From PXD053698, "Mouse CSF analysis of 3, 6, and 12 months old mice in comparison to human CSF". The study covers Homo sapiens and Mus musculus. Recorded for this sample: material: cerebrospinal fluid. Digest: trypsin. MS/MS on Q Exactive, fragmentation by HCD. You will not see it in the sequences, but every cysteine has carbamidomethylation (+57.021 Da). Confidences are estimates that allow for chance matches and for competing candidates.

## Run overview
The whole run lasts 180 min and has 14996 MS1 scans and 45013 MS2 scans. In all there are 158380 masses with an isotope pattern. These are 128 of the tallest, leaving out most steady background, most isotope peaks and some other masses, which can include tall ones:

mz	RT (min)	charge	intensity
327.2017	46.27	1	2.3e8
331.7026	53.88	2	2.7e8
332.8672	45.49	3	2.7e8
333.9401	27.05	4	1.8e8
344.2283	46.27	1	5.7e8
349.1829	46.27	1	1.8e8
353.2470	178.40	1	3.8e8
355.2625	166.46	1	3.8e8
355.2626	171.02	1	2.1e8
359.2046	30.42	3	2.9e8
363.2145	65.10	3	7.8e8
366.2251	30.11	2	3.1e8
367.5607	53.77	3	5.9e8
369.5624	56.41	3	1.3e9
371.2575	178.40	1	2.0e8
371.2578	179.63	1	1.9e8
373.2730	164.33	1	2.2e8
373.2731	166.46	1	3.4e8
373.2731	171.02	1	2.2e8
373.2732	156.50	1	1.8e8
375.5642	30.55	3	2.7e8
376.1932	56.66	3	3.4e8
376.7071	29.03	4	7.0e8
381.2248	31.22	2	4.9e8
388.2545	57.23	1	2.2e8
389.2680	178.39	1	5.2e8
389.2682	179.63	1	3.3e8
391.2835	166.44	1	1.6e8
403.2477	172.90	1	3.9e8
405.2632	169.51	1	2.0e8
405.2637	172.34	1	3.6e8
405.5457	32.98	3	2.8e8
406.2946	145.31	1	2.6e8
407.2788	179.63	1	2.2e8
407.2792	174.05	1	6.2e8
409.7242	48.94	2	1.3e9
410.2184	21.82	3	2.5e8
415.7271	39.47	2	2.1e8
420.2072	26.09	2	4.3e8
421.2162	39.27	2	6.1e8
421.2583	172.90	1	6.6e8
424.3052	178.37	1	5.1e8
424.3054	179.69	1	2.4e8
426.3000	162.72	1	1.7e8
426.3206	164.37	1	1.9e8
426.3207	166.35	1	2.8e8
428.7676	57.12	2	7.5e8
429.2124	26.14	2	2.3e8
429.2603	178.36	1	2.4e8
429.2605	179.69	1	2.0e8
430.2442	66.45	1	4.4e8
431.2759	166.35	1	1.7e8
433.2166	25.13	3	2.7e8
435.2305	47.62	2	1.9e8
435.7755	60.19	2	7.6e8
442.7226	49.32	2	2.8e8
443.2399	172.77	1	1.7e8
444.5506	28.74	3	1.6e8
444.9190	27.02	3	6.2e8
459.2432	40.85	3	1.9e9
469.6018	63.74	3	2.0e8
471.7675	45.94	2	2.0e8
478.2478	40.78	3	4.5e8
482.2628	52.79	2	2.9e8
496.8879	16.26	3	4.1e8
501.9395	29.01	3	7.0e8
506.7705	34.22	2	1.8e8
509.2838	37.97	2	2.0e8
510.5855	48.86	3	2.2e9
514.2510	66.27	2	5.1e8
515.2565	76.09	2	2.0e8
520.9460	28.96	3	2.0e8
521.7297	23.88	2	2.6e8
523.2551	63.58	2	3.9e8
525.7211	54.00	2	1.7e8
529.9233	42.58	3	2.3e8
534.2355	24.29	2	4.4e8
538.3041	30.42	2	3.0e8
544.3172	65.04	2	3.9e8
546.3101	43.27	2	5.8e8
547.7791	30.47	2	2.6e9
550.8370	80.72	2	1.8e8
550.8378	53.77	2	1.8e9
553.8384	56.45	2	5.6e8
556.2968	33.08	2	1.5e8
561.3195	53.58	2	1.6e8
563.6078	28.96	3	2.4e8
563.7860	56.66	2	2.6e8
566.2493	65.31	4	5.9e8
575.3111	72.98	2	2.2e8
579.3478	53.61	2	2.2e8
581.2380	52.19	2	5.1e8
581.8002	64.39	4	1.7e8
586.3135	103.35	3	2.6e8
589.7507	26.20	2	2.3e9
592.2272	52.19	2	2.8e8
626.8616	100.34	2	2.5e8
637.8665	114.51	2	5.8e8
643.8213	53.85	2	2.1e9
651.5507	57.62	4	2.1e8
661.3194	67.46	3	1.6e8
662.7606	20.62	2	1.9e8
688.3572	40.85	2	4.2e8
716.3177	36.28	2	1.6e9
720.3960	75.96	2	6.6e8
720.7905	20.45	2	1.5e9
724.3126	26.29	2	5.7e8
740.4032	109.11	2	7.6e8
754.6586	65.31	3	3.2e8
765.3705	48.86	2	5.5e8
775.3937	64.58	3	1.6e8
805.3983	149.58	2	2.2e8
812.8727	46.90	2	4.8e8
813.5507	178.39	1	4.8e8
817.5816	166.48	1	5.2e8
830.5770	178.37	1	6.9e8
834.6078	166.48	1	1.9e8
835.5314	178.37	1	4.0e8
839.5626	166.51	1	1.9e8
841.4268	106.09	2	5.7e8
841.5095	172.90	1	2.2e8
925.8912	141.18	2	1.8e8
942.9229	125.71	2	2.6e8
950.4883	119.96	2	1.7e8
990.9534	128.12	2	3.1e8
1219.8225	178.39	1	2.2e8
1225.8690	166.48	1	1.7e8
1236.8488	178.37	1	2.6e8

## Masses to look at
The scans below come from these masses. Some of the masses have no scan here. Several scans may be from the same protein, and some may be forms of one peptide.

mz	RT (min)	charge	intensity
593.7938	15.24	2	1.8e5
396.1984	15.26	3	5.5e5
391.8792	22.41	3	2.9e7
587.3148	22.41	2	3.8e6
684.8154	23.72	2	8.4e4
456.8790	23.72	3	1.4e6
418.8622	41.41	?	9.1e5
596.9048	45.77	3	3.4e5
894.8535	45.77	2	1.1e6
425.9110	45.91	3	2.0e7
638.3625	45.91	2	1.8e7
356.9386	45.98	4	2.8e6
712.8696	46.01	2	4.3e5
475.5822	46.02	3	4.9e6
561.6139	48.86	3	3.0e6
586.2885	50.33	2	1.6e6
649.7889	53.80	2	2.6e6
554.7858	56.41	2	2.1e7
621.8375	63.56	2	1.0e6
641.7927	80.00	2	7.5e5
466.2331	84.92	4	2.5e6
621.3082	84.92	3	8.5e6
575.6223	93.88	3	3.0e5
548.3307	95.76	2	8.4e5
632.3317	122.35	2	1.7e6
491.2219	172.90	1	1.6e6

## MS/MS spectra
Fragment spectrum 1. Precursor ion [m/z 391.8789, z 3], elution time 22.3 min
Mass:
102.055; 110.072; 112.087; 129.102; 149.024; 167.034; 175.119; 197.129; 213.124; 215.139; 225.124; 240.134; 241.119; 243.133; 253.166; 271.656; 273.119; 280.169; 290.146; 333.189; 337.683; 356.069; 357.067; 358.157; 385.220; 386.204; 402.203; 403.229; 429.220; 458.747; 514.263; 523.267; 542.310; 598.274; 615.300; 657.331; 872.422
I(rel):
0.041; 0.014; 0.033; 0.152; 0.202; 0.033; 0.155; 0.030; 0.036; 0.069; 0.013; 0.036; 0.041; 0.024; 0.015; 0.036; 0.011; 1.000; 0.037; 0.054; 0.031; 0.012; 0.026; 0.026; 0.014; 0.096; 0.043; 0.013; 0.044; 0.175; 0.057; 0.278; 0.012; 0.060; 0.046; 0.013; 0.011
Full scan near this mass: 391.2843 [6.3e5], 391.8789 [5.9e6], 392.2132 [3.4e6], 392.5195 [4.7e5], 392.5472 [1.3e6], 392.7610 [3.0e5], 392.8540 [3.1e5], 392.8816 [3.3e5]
Sequence: KELEDLRDR
Confidence in the match: 99%
Other possibilities: none close
Source protein: Apolipoprotein A-IV (Apoa4, P06728)
Fragment annotation: 102.06 = E immonium, 112.09 = R-NH3 immonium, 175.12 = y1, 215.14 = internal EL-CO, 225.12 = internal EL-H2O, 240.13 = b2-H2O, 241.12 = b2-NH3, 243.13 = internal EL, 271.66 = y4-NH3 2+, 273.12 = y2-NH3, 280.17 = y4 2+, 290.15 = y2, 337.68 = y5 2+, 385.22 = internal DLR, 386.20 = parent-NH3 3+, 402.20 = y6 2+, 429.22 = y3-NH3, 458.75 = y7 2+, 514.26 = y8-H2O 2+, 523.27 = y8 2+, 542.31 = y4-NH3, 598.27 = b5-NH3, 615.30 = b5, 657.33 = y5-NH3

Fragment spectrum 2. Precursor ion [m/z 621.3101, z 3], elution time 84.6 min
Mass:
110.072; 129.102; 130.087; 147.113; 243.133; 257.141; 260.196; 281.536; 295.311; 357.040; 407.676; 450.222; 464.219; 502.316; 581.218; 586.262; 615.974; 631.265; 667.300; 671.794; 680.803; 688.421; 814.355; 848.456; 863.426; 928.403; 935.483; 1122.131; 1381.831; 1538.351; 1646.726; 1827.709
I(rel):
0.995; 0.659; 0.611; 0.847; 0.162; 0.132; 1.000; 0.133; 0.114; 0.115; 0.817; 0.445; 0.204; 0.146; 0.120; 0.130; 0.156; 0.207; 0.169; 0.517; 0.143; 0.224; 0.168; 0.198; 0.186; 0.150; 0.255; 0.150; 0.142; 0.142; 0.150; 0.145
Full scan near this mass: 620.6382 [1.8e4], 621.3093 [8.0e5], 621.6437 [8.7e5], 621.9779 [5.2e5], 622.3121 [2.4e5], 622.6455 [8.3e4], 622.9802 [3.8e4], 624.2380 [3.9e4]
Sequence: HFRDEELSCSVLELK
Confidence in the match: 99%
Other possibilities: none close
Source protein: Serine protease inhibitor A3K (Serpina3k, P07759) (or a close relative)
Fragment annotation: 110.07 = H immonium, 129.10 = y1-H2O, 130.09 = y1-NH3, 147.11 = y1, 243.13 = internal EL, 257.14 = a2, 260.20 = y2, 407.68 = b6 2+, 464.22 = b7 2+, 502.32 = y4, 631.27 = b10 2+, 671.79 = b11-H2O 2+, 680.80 = b11 2+, 688.42 = y6, 848.46 = y7, 935.48 = y8

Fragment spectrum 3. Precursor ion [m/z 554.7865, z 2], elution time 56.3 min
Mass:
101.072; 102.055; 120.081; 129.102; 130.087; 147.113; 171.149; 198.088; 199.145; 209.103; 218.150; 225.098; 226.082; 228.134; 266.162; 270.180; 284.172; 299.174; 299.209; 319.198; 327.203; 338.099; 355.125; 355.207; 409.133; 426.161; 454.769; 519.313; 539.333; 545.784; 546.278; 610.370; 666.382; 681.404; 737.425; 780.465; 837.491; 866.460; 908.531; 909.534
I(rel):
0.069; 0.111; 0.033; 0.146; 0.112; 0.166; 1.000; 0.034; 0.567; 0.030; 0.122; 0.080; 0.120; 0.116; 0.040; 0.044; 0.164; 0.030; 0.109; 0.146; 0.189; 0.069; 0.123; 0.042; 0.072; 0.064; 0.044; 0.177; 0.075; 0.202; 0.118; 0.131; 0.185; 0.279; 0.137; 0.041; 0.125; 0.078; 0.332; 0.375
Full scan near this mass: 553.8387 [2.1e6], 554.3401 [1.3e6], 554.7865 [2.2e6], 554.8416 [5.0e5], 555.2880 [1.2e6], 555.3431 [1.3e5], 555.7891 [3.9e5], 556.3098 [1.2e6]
Sequence: QNEAFSLTAK
Confidence in the match: 99%
Other possibilities: none close
Source protein: Complement C3 (C3, P01027)
Fragment annotation: 101.07 = a1, 102.06 = E immonium, 120.08 = F immonium, 129.10 = y1-H2O, 130.09 = y1-NH3, 147.11 = y1, 218.15 = y2, 225.10 = b2-H2O, 226.08 = b2-NH3, 319.20 = y3, 355.13 = b3-NH3, 426.16 = b4-NH3, 519.31 = y5, 545.78 = parent-H2O 2+, 546.28 = parent-NH3 2+, 666.38 = y6, 737.43 = y7, 866.46 = y8
Likely interfering peptide: VVAGVAAALAHK, 2+, precursor 553.84. Ions: 199.15 = b2, 270.18 = b3, 284.17 = y2, 327.20 = b4, 355.21 = y3, 539.33 = y5, 610.37 = y6, 681.40 = y7, 837.49 = y9, 908.53 = y10

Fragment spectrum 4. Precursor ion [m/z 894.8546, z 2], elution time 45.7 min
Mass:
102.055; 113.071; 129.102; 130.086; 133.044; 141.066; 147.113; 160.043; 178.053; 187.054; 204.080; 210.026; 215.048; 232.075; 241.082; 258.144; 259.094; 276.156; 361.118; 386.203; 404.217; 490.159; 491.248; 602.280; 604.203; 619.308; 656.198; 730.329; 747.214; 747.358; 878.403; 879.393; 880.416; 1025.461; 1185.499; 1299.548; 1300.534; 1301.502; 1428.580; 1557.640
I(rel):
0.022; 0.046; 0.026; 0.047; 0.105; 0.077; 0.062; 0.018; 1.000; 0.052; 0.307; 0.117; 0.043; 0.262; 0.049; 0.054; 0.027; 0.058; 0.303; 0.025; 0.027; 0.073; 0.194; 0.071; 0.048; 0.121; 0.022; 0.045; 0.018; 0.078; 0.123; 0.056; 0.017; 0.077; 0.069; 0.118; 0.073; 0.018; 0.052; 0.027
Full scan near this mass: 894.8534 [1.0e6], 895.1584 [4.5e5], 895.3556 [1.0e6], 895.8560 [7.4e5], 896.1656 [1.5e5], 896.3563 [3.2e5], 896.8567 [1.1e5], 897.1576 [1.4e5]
Sequence: CAEENCFMQQSQEK
Confidence in the match: 99%
Other possibilities: none close
Source protein: Complement C3 (C3, P01027)
Fragment annotation: 102.06 = E immonium, 129.10 = y1-H2O, 130.09 = y1-NH3, 133.04 = a1, 147.11 = y1, 204.08 = a2, 232.08 = b2, 241.08 = internal EE-H2O, 258.14 = y2-H2O, 259.09 = internal EE, 276.16 = y2, 361.12 = b3, 386.20 = y3-H2O, 404.22 = y3, 490.16 = b4, 491.25 = y4, 602.28 = y5-NH3, 604.20 = b5, 619.31 = y5, 730.33 = y6-NH3, 747.21 = b6-NH3, 747.36 = y6, 878.40 = y7, 1025.46 = y8, 1185.50 = y9, 1299.55 = y10, 1428.58 = y11, 1557.64 = y12

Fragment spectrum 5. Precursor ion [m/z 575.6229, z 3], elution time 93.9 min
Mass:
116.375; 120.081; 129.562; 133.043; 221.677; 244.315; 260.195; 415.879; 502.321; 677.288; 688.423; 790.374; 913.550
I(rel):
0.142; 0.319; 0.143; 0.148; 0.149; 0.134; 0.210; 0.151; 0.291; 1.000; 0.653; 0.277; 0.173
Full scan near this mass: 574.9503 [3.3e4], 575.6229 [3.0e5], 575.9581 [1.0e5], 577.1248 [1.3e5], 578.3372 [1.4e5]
Compared with scan 2, the neutral mass is about 137.06 Da lighter. Shared peaks include scan 2's y2, y4 and y6.
Sequence: FRDEELSCSVLELK
Confidence in the match: 90%
Other possibilities: none close
Source protein: Serine protease inhibitor A3K (Serpina3k, P07759) (or a close relative)
Fragment annotation: 120.08 = F immonium, 133.04 = C(cam) immonium, 260.20 = y2, 502.32 = y4, 677.29 = b5, 688.42 = y6, 790.37 = b6

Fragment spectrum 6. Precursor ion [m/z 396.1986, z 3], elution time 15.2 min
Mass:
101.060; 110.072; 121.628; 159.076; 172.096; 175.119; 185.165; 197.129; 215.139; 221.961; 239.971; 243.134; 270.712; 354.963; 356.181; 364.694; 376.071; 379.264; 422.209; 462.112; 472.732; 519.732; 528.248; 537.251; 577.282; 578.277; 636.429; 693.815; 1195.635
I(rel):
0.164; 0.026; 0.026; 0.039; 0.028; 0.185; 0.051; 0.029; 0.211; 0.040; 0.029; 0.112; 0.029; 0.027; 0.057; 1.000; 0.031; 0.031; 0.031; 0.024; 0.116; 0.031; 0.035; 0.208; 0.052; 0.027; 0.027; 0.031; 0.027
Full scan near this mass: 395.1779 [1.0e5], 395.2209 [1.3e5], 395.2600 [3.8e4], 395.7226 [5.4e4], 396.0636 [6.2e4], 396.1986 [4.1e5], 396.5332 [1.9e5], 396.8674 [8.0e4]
Sequence: IETDPANRDR
Confidence in the match: 99%
Other possibilities: none close
Source protein: Gelsolin (GSN, P06396, Homo sapiens)
Fragment annotation: 175.12 = y1, 215.14 = a2, 243.13 = b2, 356.18 = y6-NH3 2+, 364.69 = y6 2+, 422.21 = y7 2+, 472.73 = y8 2+, 528.25 = y9-H2O 2+, 537.25 = y9 2+

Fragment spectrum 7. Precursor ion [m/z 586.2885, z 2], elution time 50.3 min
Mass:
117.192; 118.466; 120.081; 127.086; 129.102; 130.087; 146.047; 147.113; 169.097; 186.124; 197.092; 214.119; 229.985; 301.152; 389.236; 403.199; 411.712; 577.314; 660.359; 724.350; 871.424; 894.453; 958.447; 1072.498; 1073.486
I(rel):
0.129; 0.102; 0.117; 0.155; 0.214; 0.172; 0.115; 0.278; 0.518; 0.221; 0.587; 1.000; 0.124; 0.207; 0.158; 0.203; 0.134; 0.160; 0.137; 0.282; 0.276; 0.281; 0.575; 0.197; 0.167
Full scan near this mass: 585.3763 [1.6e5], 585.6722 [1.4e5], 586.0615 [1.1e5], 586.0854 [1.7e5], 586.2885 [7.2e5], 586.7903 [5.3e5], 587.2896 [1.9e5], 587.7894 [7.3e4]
Sequence: VNSFM(ox)STLEK
Confidence in the match: 99%
Other possibilities: none close
Source protein: Apolipoprotein A-IV (Apoa4, P06728)
Fragment annotation: 120.08 = F immonium, 129.10 = y1-H2O, 130.09 = y1-NH3, 147.11 = y1, 186.12 = a2, 197.09 = b2-NH3, 214.12 = b2, 301.15 = b3, 389.24 = y3, 577.31 = y5, 660.36 = y6-CH4SO, 724.35 = y6, 871.42 = y7, 894.45 = y8-CH4SO, 958.45 = y8, 1072.50 = y9

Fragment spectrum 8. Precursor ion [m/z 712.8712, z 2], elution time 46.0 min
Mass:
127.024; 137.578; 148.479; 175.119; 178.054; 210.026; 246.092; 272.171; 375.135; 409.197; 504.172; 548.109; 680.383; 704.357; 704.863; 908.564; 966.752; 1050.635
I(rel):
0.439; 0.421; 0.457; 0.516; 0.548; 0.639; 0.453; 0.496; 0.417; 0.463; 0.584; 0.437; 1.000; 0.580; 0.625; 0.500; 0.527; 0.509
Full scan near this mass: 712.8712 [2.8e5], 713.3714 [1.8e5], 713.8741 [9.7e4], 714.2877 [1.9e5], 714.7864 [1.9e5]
Sequence: NMEELKGHLTPR
Confidence in the match: 99%
Other possibilities: none close
Source protein: Apolipoprotein A-IV (Apoa4, P06728)
Fragment annotation: 175.12 = y1, 246.09 = b2, 272.17 = y2, 375.14 = b3, 504.17 = b4, 680.38 = y6, 704.36 = parent-NH3 2+, 704.86 = parent-NH3 2+ M+1

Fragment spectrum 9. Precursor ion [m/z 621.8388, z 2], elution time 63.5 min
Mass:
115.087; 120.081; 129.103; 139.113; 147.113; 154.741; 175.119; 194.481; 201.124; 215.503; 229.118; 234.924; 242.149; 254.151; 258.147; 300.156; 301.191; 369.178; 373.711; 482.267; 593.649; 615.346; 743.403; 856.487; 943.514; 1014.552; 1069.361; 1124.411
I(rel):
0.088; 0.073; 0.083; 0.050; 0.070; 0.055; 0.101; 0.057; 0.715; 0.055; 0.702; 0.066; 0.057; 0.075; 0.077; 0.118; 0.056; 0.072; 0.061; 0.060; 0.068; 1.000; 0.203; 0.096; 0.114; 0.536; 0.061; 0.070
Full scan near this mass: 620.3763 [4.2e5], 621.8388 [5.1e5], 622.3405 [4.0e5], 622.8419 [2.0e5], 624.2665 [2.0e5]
Sequence: VEASLQPETLR
Confidence in the match: 99%
Other possibilities: none close
Source protein: Serine protease inhibitor A3K (Serpina3k, P07759) (or a close relative)
Fragment annotation: 175.12 = y1, 201.12 = a2, 229.12 = b2, 242.15 = internal LQ, 300.16 = b3, 369.18 = b4-H2O, 615.35 = y5, 743.40 = y6, 856.49 = y7, 943.51 = y8, 1014.55 = y9

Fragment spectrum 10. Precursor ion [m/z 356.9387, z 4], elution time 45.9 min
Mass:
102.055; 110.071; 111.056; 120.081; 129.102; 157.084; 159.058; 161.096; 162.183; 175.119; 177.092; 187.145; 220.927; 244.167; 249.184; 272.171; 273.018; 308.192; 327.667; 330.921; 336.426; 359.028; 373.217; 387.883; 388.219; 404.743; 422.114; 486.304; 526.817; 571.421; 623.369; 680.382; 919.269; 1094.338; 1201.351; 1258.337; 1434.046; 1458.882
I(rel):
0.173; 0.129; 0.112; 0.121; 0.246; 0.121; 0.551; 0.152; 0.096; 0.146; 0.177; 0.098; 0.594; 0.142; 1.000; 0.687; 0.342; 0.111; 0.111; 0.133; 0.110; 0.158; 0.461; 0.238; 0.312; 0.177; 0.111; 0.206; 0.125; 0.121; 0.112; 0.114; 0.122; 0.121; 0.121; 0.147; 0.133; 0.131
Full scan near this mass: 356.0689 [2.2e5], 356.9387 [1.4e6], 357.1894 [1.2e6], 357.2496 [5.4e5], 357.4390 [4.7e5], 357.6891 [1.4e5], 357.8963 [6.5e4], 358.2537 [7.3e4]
Same neutral mass as scan 8, at another charge and at about the same time. Shared peaks include scan 8's y1, y2 and y6.
Sequence: NMEELKGHLTPR
Confidence in the match: 99%
Other possibilities: none close
Source protein: Apolipoprotein A-IV (Apoa4, P06728)
Fragment annotation: 102.06 = E immonium, 110.07 = H immonium, 175.12 = y1, 272.17 = y2, 373.22 = y3, 404.74 = y7 2+, 486.30 = y4, 623.37 = y5, 680.38 = y6

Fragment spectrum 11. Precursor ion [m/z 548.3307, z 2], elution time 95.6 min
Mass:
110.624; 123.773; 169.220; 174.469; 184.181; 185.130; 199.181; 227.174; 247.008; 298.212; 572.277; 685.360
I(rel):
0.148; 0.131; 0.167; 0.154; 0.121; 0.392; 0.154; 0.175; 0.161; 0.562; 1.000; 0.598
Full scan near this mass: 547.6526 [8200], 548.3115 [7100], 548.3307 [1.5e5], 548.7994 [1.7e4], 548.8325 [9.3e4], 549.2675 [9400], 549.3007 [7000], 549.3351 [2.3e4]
Sequence: ALLILPDQGR
Confidence in the match: 90%
Other possibilities: none close
Source protein: Serine protease inhibitor A3K (Serpina3k, P07759)
Fragment annotation: 185.13 = b2, 199.18 = internal LL-CO, 227.17 = internal LL, 298.21 = b3, 572.28 = y5, 685.36 = y6

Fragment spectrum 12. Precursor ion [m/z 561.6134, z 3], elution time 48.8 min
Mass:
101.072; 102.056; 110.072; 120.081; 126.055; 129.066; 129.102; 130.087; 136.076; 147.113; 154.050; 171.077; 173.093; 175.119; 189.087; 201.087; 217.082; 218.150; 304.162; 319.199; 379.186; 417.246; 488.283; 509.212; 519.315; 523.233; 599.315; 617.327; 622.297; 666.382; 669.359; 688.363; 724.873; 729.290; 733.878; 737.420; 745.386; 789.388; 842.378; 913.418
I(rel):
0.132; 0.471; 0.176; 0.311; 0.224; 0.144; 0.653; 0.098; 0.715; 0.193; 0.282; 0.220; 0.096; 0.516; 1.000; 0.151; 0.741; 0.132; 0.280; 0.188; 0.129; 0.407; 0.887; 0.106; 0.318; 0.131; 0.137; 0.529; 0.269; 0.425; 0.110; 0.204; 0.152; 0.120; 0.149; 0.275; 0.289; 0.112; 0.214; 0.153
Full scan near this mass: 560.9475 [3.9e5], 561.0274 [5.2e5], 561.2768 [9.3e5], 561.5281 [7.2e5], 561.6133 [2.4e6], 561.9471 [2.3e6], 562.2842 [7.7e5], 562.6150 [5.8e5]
Against scan 3, this peptide measures about 574.26 Da heavier. The peaks in common include that scan's y1, y2, y3, y5, y6 and y7.
Sequence: SEETKQNEAFSLTAK
Confidence in the match: 99%
Other possibilities: none close
Source protein: Complement C3 (C3, P01027)
Fragment annotation: 101.07 = Q immonium, 102.06 = E immonium, 120.08 = F immonium, 129.10 = y1-H2O, 130.09 = y1-NH3, 147.11 = y1, 189.09 = a2, 217.08 = b2, 218.15 = y2, 319.20 = y3, 519.32 = y5, 666.38 = y6, 669.36 = y12 2+, 724.87 = y13-H2O 2+, 733.88 = y13 2+, 737.42 = y7, 789.39 = y14-H2O 2+

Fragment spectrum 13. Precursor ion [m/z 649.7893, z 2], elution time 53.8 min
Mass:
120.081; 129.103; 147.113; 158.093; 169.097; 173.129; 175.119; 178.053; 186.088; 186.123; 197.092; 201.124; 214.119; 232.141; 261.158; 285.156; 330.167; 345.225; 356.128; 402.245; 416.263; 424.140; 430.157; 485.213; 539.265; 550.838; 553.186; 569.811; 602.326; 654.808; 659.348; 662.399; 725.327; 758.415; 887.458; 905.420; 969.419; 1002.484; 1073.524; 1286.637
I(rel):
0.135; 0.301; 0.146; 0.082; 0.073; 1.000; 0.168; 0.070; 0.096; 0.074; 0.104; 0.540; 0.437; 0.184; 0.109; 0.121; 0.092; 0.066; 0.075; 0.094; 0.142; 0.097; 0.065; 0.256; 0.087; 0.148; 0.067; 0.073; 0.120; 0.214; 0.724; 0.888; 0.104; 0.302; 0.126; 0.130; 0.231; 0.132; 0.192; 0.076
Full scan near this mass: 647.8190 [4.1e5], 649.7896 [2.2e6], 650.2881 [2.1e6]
Sequence: TVEPM(ox)GEMFNK
Confidence in the match: 99%
Other possibilities: none close
Source protein: Apolipoprotein A-IV (Apoa4, P06728)
Fragment annotation: 120.08 = F immonium, 129.10 = y1-H2O, 147.11 = y1, 173.13 = a2, 201.12 = b2, 261.16 = y2, 330.17 = b3, 485.21 = y8 2+, 539.27 = y4, 725.33 = y6, 905.42 = y8-CH4SO, 969.42 = y8

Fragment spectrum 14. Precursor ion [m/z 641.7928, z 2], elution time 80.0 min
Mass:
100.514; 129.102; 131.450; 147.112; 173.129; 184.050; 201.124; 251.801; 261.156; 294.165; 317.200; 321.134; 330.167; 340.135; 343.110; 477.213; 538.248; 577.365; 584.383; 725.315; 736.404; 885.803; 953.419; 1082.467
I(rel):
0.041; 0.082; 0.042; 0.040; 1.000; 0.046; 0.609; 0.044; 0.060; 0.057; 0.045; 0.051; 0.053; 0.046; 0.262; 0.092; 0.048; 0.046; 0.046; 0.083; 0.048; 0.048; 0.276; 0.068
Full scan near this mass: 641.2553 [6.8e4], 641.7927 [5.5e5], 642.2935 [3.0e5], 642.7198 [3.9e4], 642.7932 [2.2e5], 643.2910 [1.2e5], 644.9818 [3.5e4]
Compared with scan 13, this peptide measures about 15.99 Da lighter. Recurring here: that scan's b2, b3, y1, y2 and y6. Shifted by that mass, divided by the ion's charge: scan 13's y8 to 953.42, y8 2+ to 477.21.
Sequence: TVEPMGEMFNK
Confidence in the match: 99%
Other possibilities: none close
Source protein: Apolipoprotein A-IV (Apoa4, P06728)
Fragment annotation: 129.10 = y1-H2O, 147.11 = y1, 173.13 = a2, 201.12 = b2, 261.16 = y2, 330.17 = b3, 477.21 = y8 2+, 725.32 = y6, 953.42 = y8, 1082.47 = y9

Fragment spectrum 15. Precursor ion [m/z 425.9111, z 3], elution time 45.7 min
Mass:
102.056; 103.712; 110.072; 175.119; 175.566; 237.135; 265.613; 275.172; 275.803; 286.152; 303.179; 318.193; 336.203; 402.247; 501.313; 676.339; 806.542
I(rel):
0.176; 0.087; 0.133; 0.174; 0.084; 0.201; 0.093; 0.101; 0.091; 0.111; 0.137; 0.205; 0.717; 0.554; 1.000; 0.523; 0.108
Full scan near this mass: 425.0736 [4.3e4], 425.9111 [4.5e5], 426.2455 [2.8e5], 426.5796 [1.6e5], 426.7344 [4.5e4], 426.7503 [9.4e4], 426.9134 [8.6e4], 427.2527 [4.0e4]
Sequence: HVVPNEVVVQR
Confidence in the match: 99%
Other possibilities: none close
Source protein: Gelsolin (GSN, P06396, Homo sapiens)
Fragment annotation: 102.06 = E immonium, 110.07 = H immonium, 175.12 = y1, 237.14 = b2, 286.15 = y2-NH3, 303.18 = y2, 318.19 = b3-H2O, 336.20 = b3, 402.25 = y3, 501.31 = y4, 676.34 = b6

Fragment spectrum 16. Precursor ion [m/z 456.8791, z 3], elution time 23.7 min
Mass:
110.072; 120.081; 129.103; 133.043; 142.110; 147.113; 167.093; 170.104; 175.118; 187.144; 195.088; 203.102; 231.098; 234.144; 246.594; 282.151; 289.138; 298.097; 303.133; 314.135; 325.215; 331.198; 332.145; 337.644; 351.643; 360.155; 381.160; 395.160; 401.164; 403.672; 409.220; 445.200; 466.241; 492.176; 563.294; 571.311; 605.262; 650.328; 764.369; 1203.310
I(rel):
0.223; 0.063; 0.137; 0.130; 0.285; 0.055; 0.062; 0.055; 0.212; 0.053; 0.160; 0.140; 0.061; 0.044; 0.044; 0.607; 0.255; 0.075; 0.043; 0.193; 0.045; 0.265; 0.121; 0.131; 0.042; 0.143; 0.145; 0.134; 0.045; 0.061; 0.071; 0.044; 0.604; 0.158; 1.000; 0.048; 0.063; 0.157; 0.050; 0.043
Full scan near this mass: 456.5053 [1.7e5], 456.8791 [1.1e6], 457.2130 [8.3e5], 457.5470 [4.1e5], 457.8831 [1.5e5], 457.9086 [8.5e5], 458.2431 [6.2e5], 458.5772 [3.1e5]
Sequence: GHHCLNSPGSFR
Confidence in the match: 99%
Other possibilities: none close
Source protein: Fibulin-1 (Fbln1, Q08879)
Fragment annotation: 110.07 = H immonium, 120.08 = F immonium, 133.04 = C(cam) immonium, 167.09 = a2, 175.12 = y1, 195.09 = b2, 246.59 = b4 2+, 282.15 = y5 2+, 298.10 = internal HC, 303.13 = b5 2+, 314.14 = b3-H2O, 332.15 = b3, 351.64 = b6-NH3 2+, 360.16 = b6 2+, 395.16 = b7-NH3 2+, 403.67 = b7 2+, 409.22 = y3, 466.24 = y4, 492.18 = b4, 563.29 = y5, 605.26 = b5, 650.33 = y6, 764.37 = y7

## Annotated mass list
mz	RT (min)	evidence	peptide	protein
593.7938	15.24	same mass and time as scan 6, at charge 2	IETDPANRDR	GSN
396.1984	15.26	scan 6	IETDPANRDR	GSN
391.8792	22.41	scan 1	KELEDLRDR	Apoa4
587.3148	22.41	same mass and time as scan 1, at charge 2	KELEDLRDR	Apoa4
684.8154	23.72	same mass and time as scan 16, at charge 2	GHHCLNSPGSFR	Fbln1
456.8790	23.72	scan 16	GHHCLNSPGSFR	Fbln1
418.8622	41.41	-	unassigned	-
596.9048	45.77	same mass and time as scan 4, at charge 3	CAEENCFMQQSQEK	C3
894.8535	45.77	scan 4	CAEENCFMQQSQEK	C3
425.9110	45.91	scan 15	HVVPNEVVVQR	GSN
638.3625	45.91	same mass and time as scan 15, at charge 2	HVVPNEVVVQR	GSN
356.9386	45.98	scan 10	NMEELKGHLTPR	Apoa4
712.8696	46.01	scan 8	NMEELKGHLTPR	Apoa4
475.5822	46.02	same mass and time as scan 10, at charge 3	NMEELKGHLTPR	Apoa4
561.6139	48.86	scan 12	SEETKQNEAFSLTAK	C3
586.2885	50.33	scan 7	VNSFM(ox)STLEK	Apoa4
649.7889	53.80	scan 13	TVEPM(ox)GEMFNK	Apoa4
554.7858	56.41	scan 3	QNEAFSLTAK	C3
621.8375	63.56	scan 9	VEASLQPETLR	Serpina3k (or a close relative)
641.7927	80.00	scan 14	TVEPMGEMFNK	Apoa4
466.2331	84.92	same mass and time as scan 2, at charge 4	HFRDEELSCSVLELK	Serpina3k (or a close relative)
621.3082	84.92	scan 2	HFRDEELSCSVLELK	Serpina3k (or a close relative)
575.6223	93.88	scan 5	FRDEELSCSVLELK	Serpina3k (or a close relative)
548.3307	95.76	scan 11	ALLILPDQGR	Serpina3k
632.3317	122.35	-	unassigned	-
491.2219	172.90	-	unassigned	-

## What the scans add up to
- Scans 1, 7, 8, 10, 13 and 14: 4 peptides of Apolipoprotein A-IV (Apoa4, P06728). These scans cover residues 104-112, 193-204, 306-316 and 351-360 of its 395 residues.
- Scans 2, 5, 9 and 11: 4 peptides of Serine protease inhibitor A3K (Serpina3k, P07759). These scans cover residues 252-266, 273-282 and 286-296 of its 418 residues. 3 of the peptides could also come from a close relative.
- Scans 3, 4 and 12: 3 peptides of Complement C3 (C3, P01027). These scans cover residues 1321-1335 and 1513-1526 of its 1663 residues.
- Scans 6 and 15: 2 peptides of Gelsolin (GSN, P06396, Homo sapiens). These scans cover residues 178-188 and 731-740 of its 782 residues.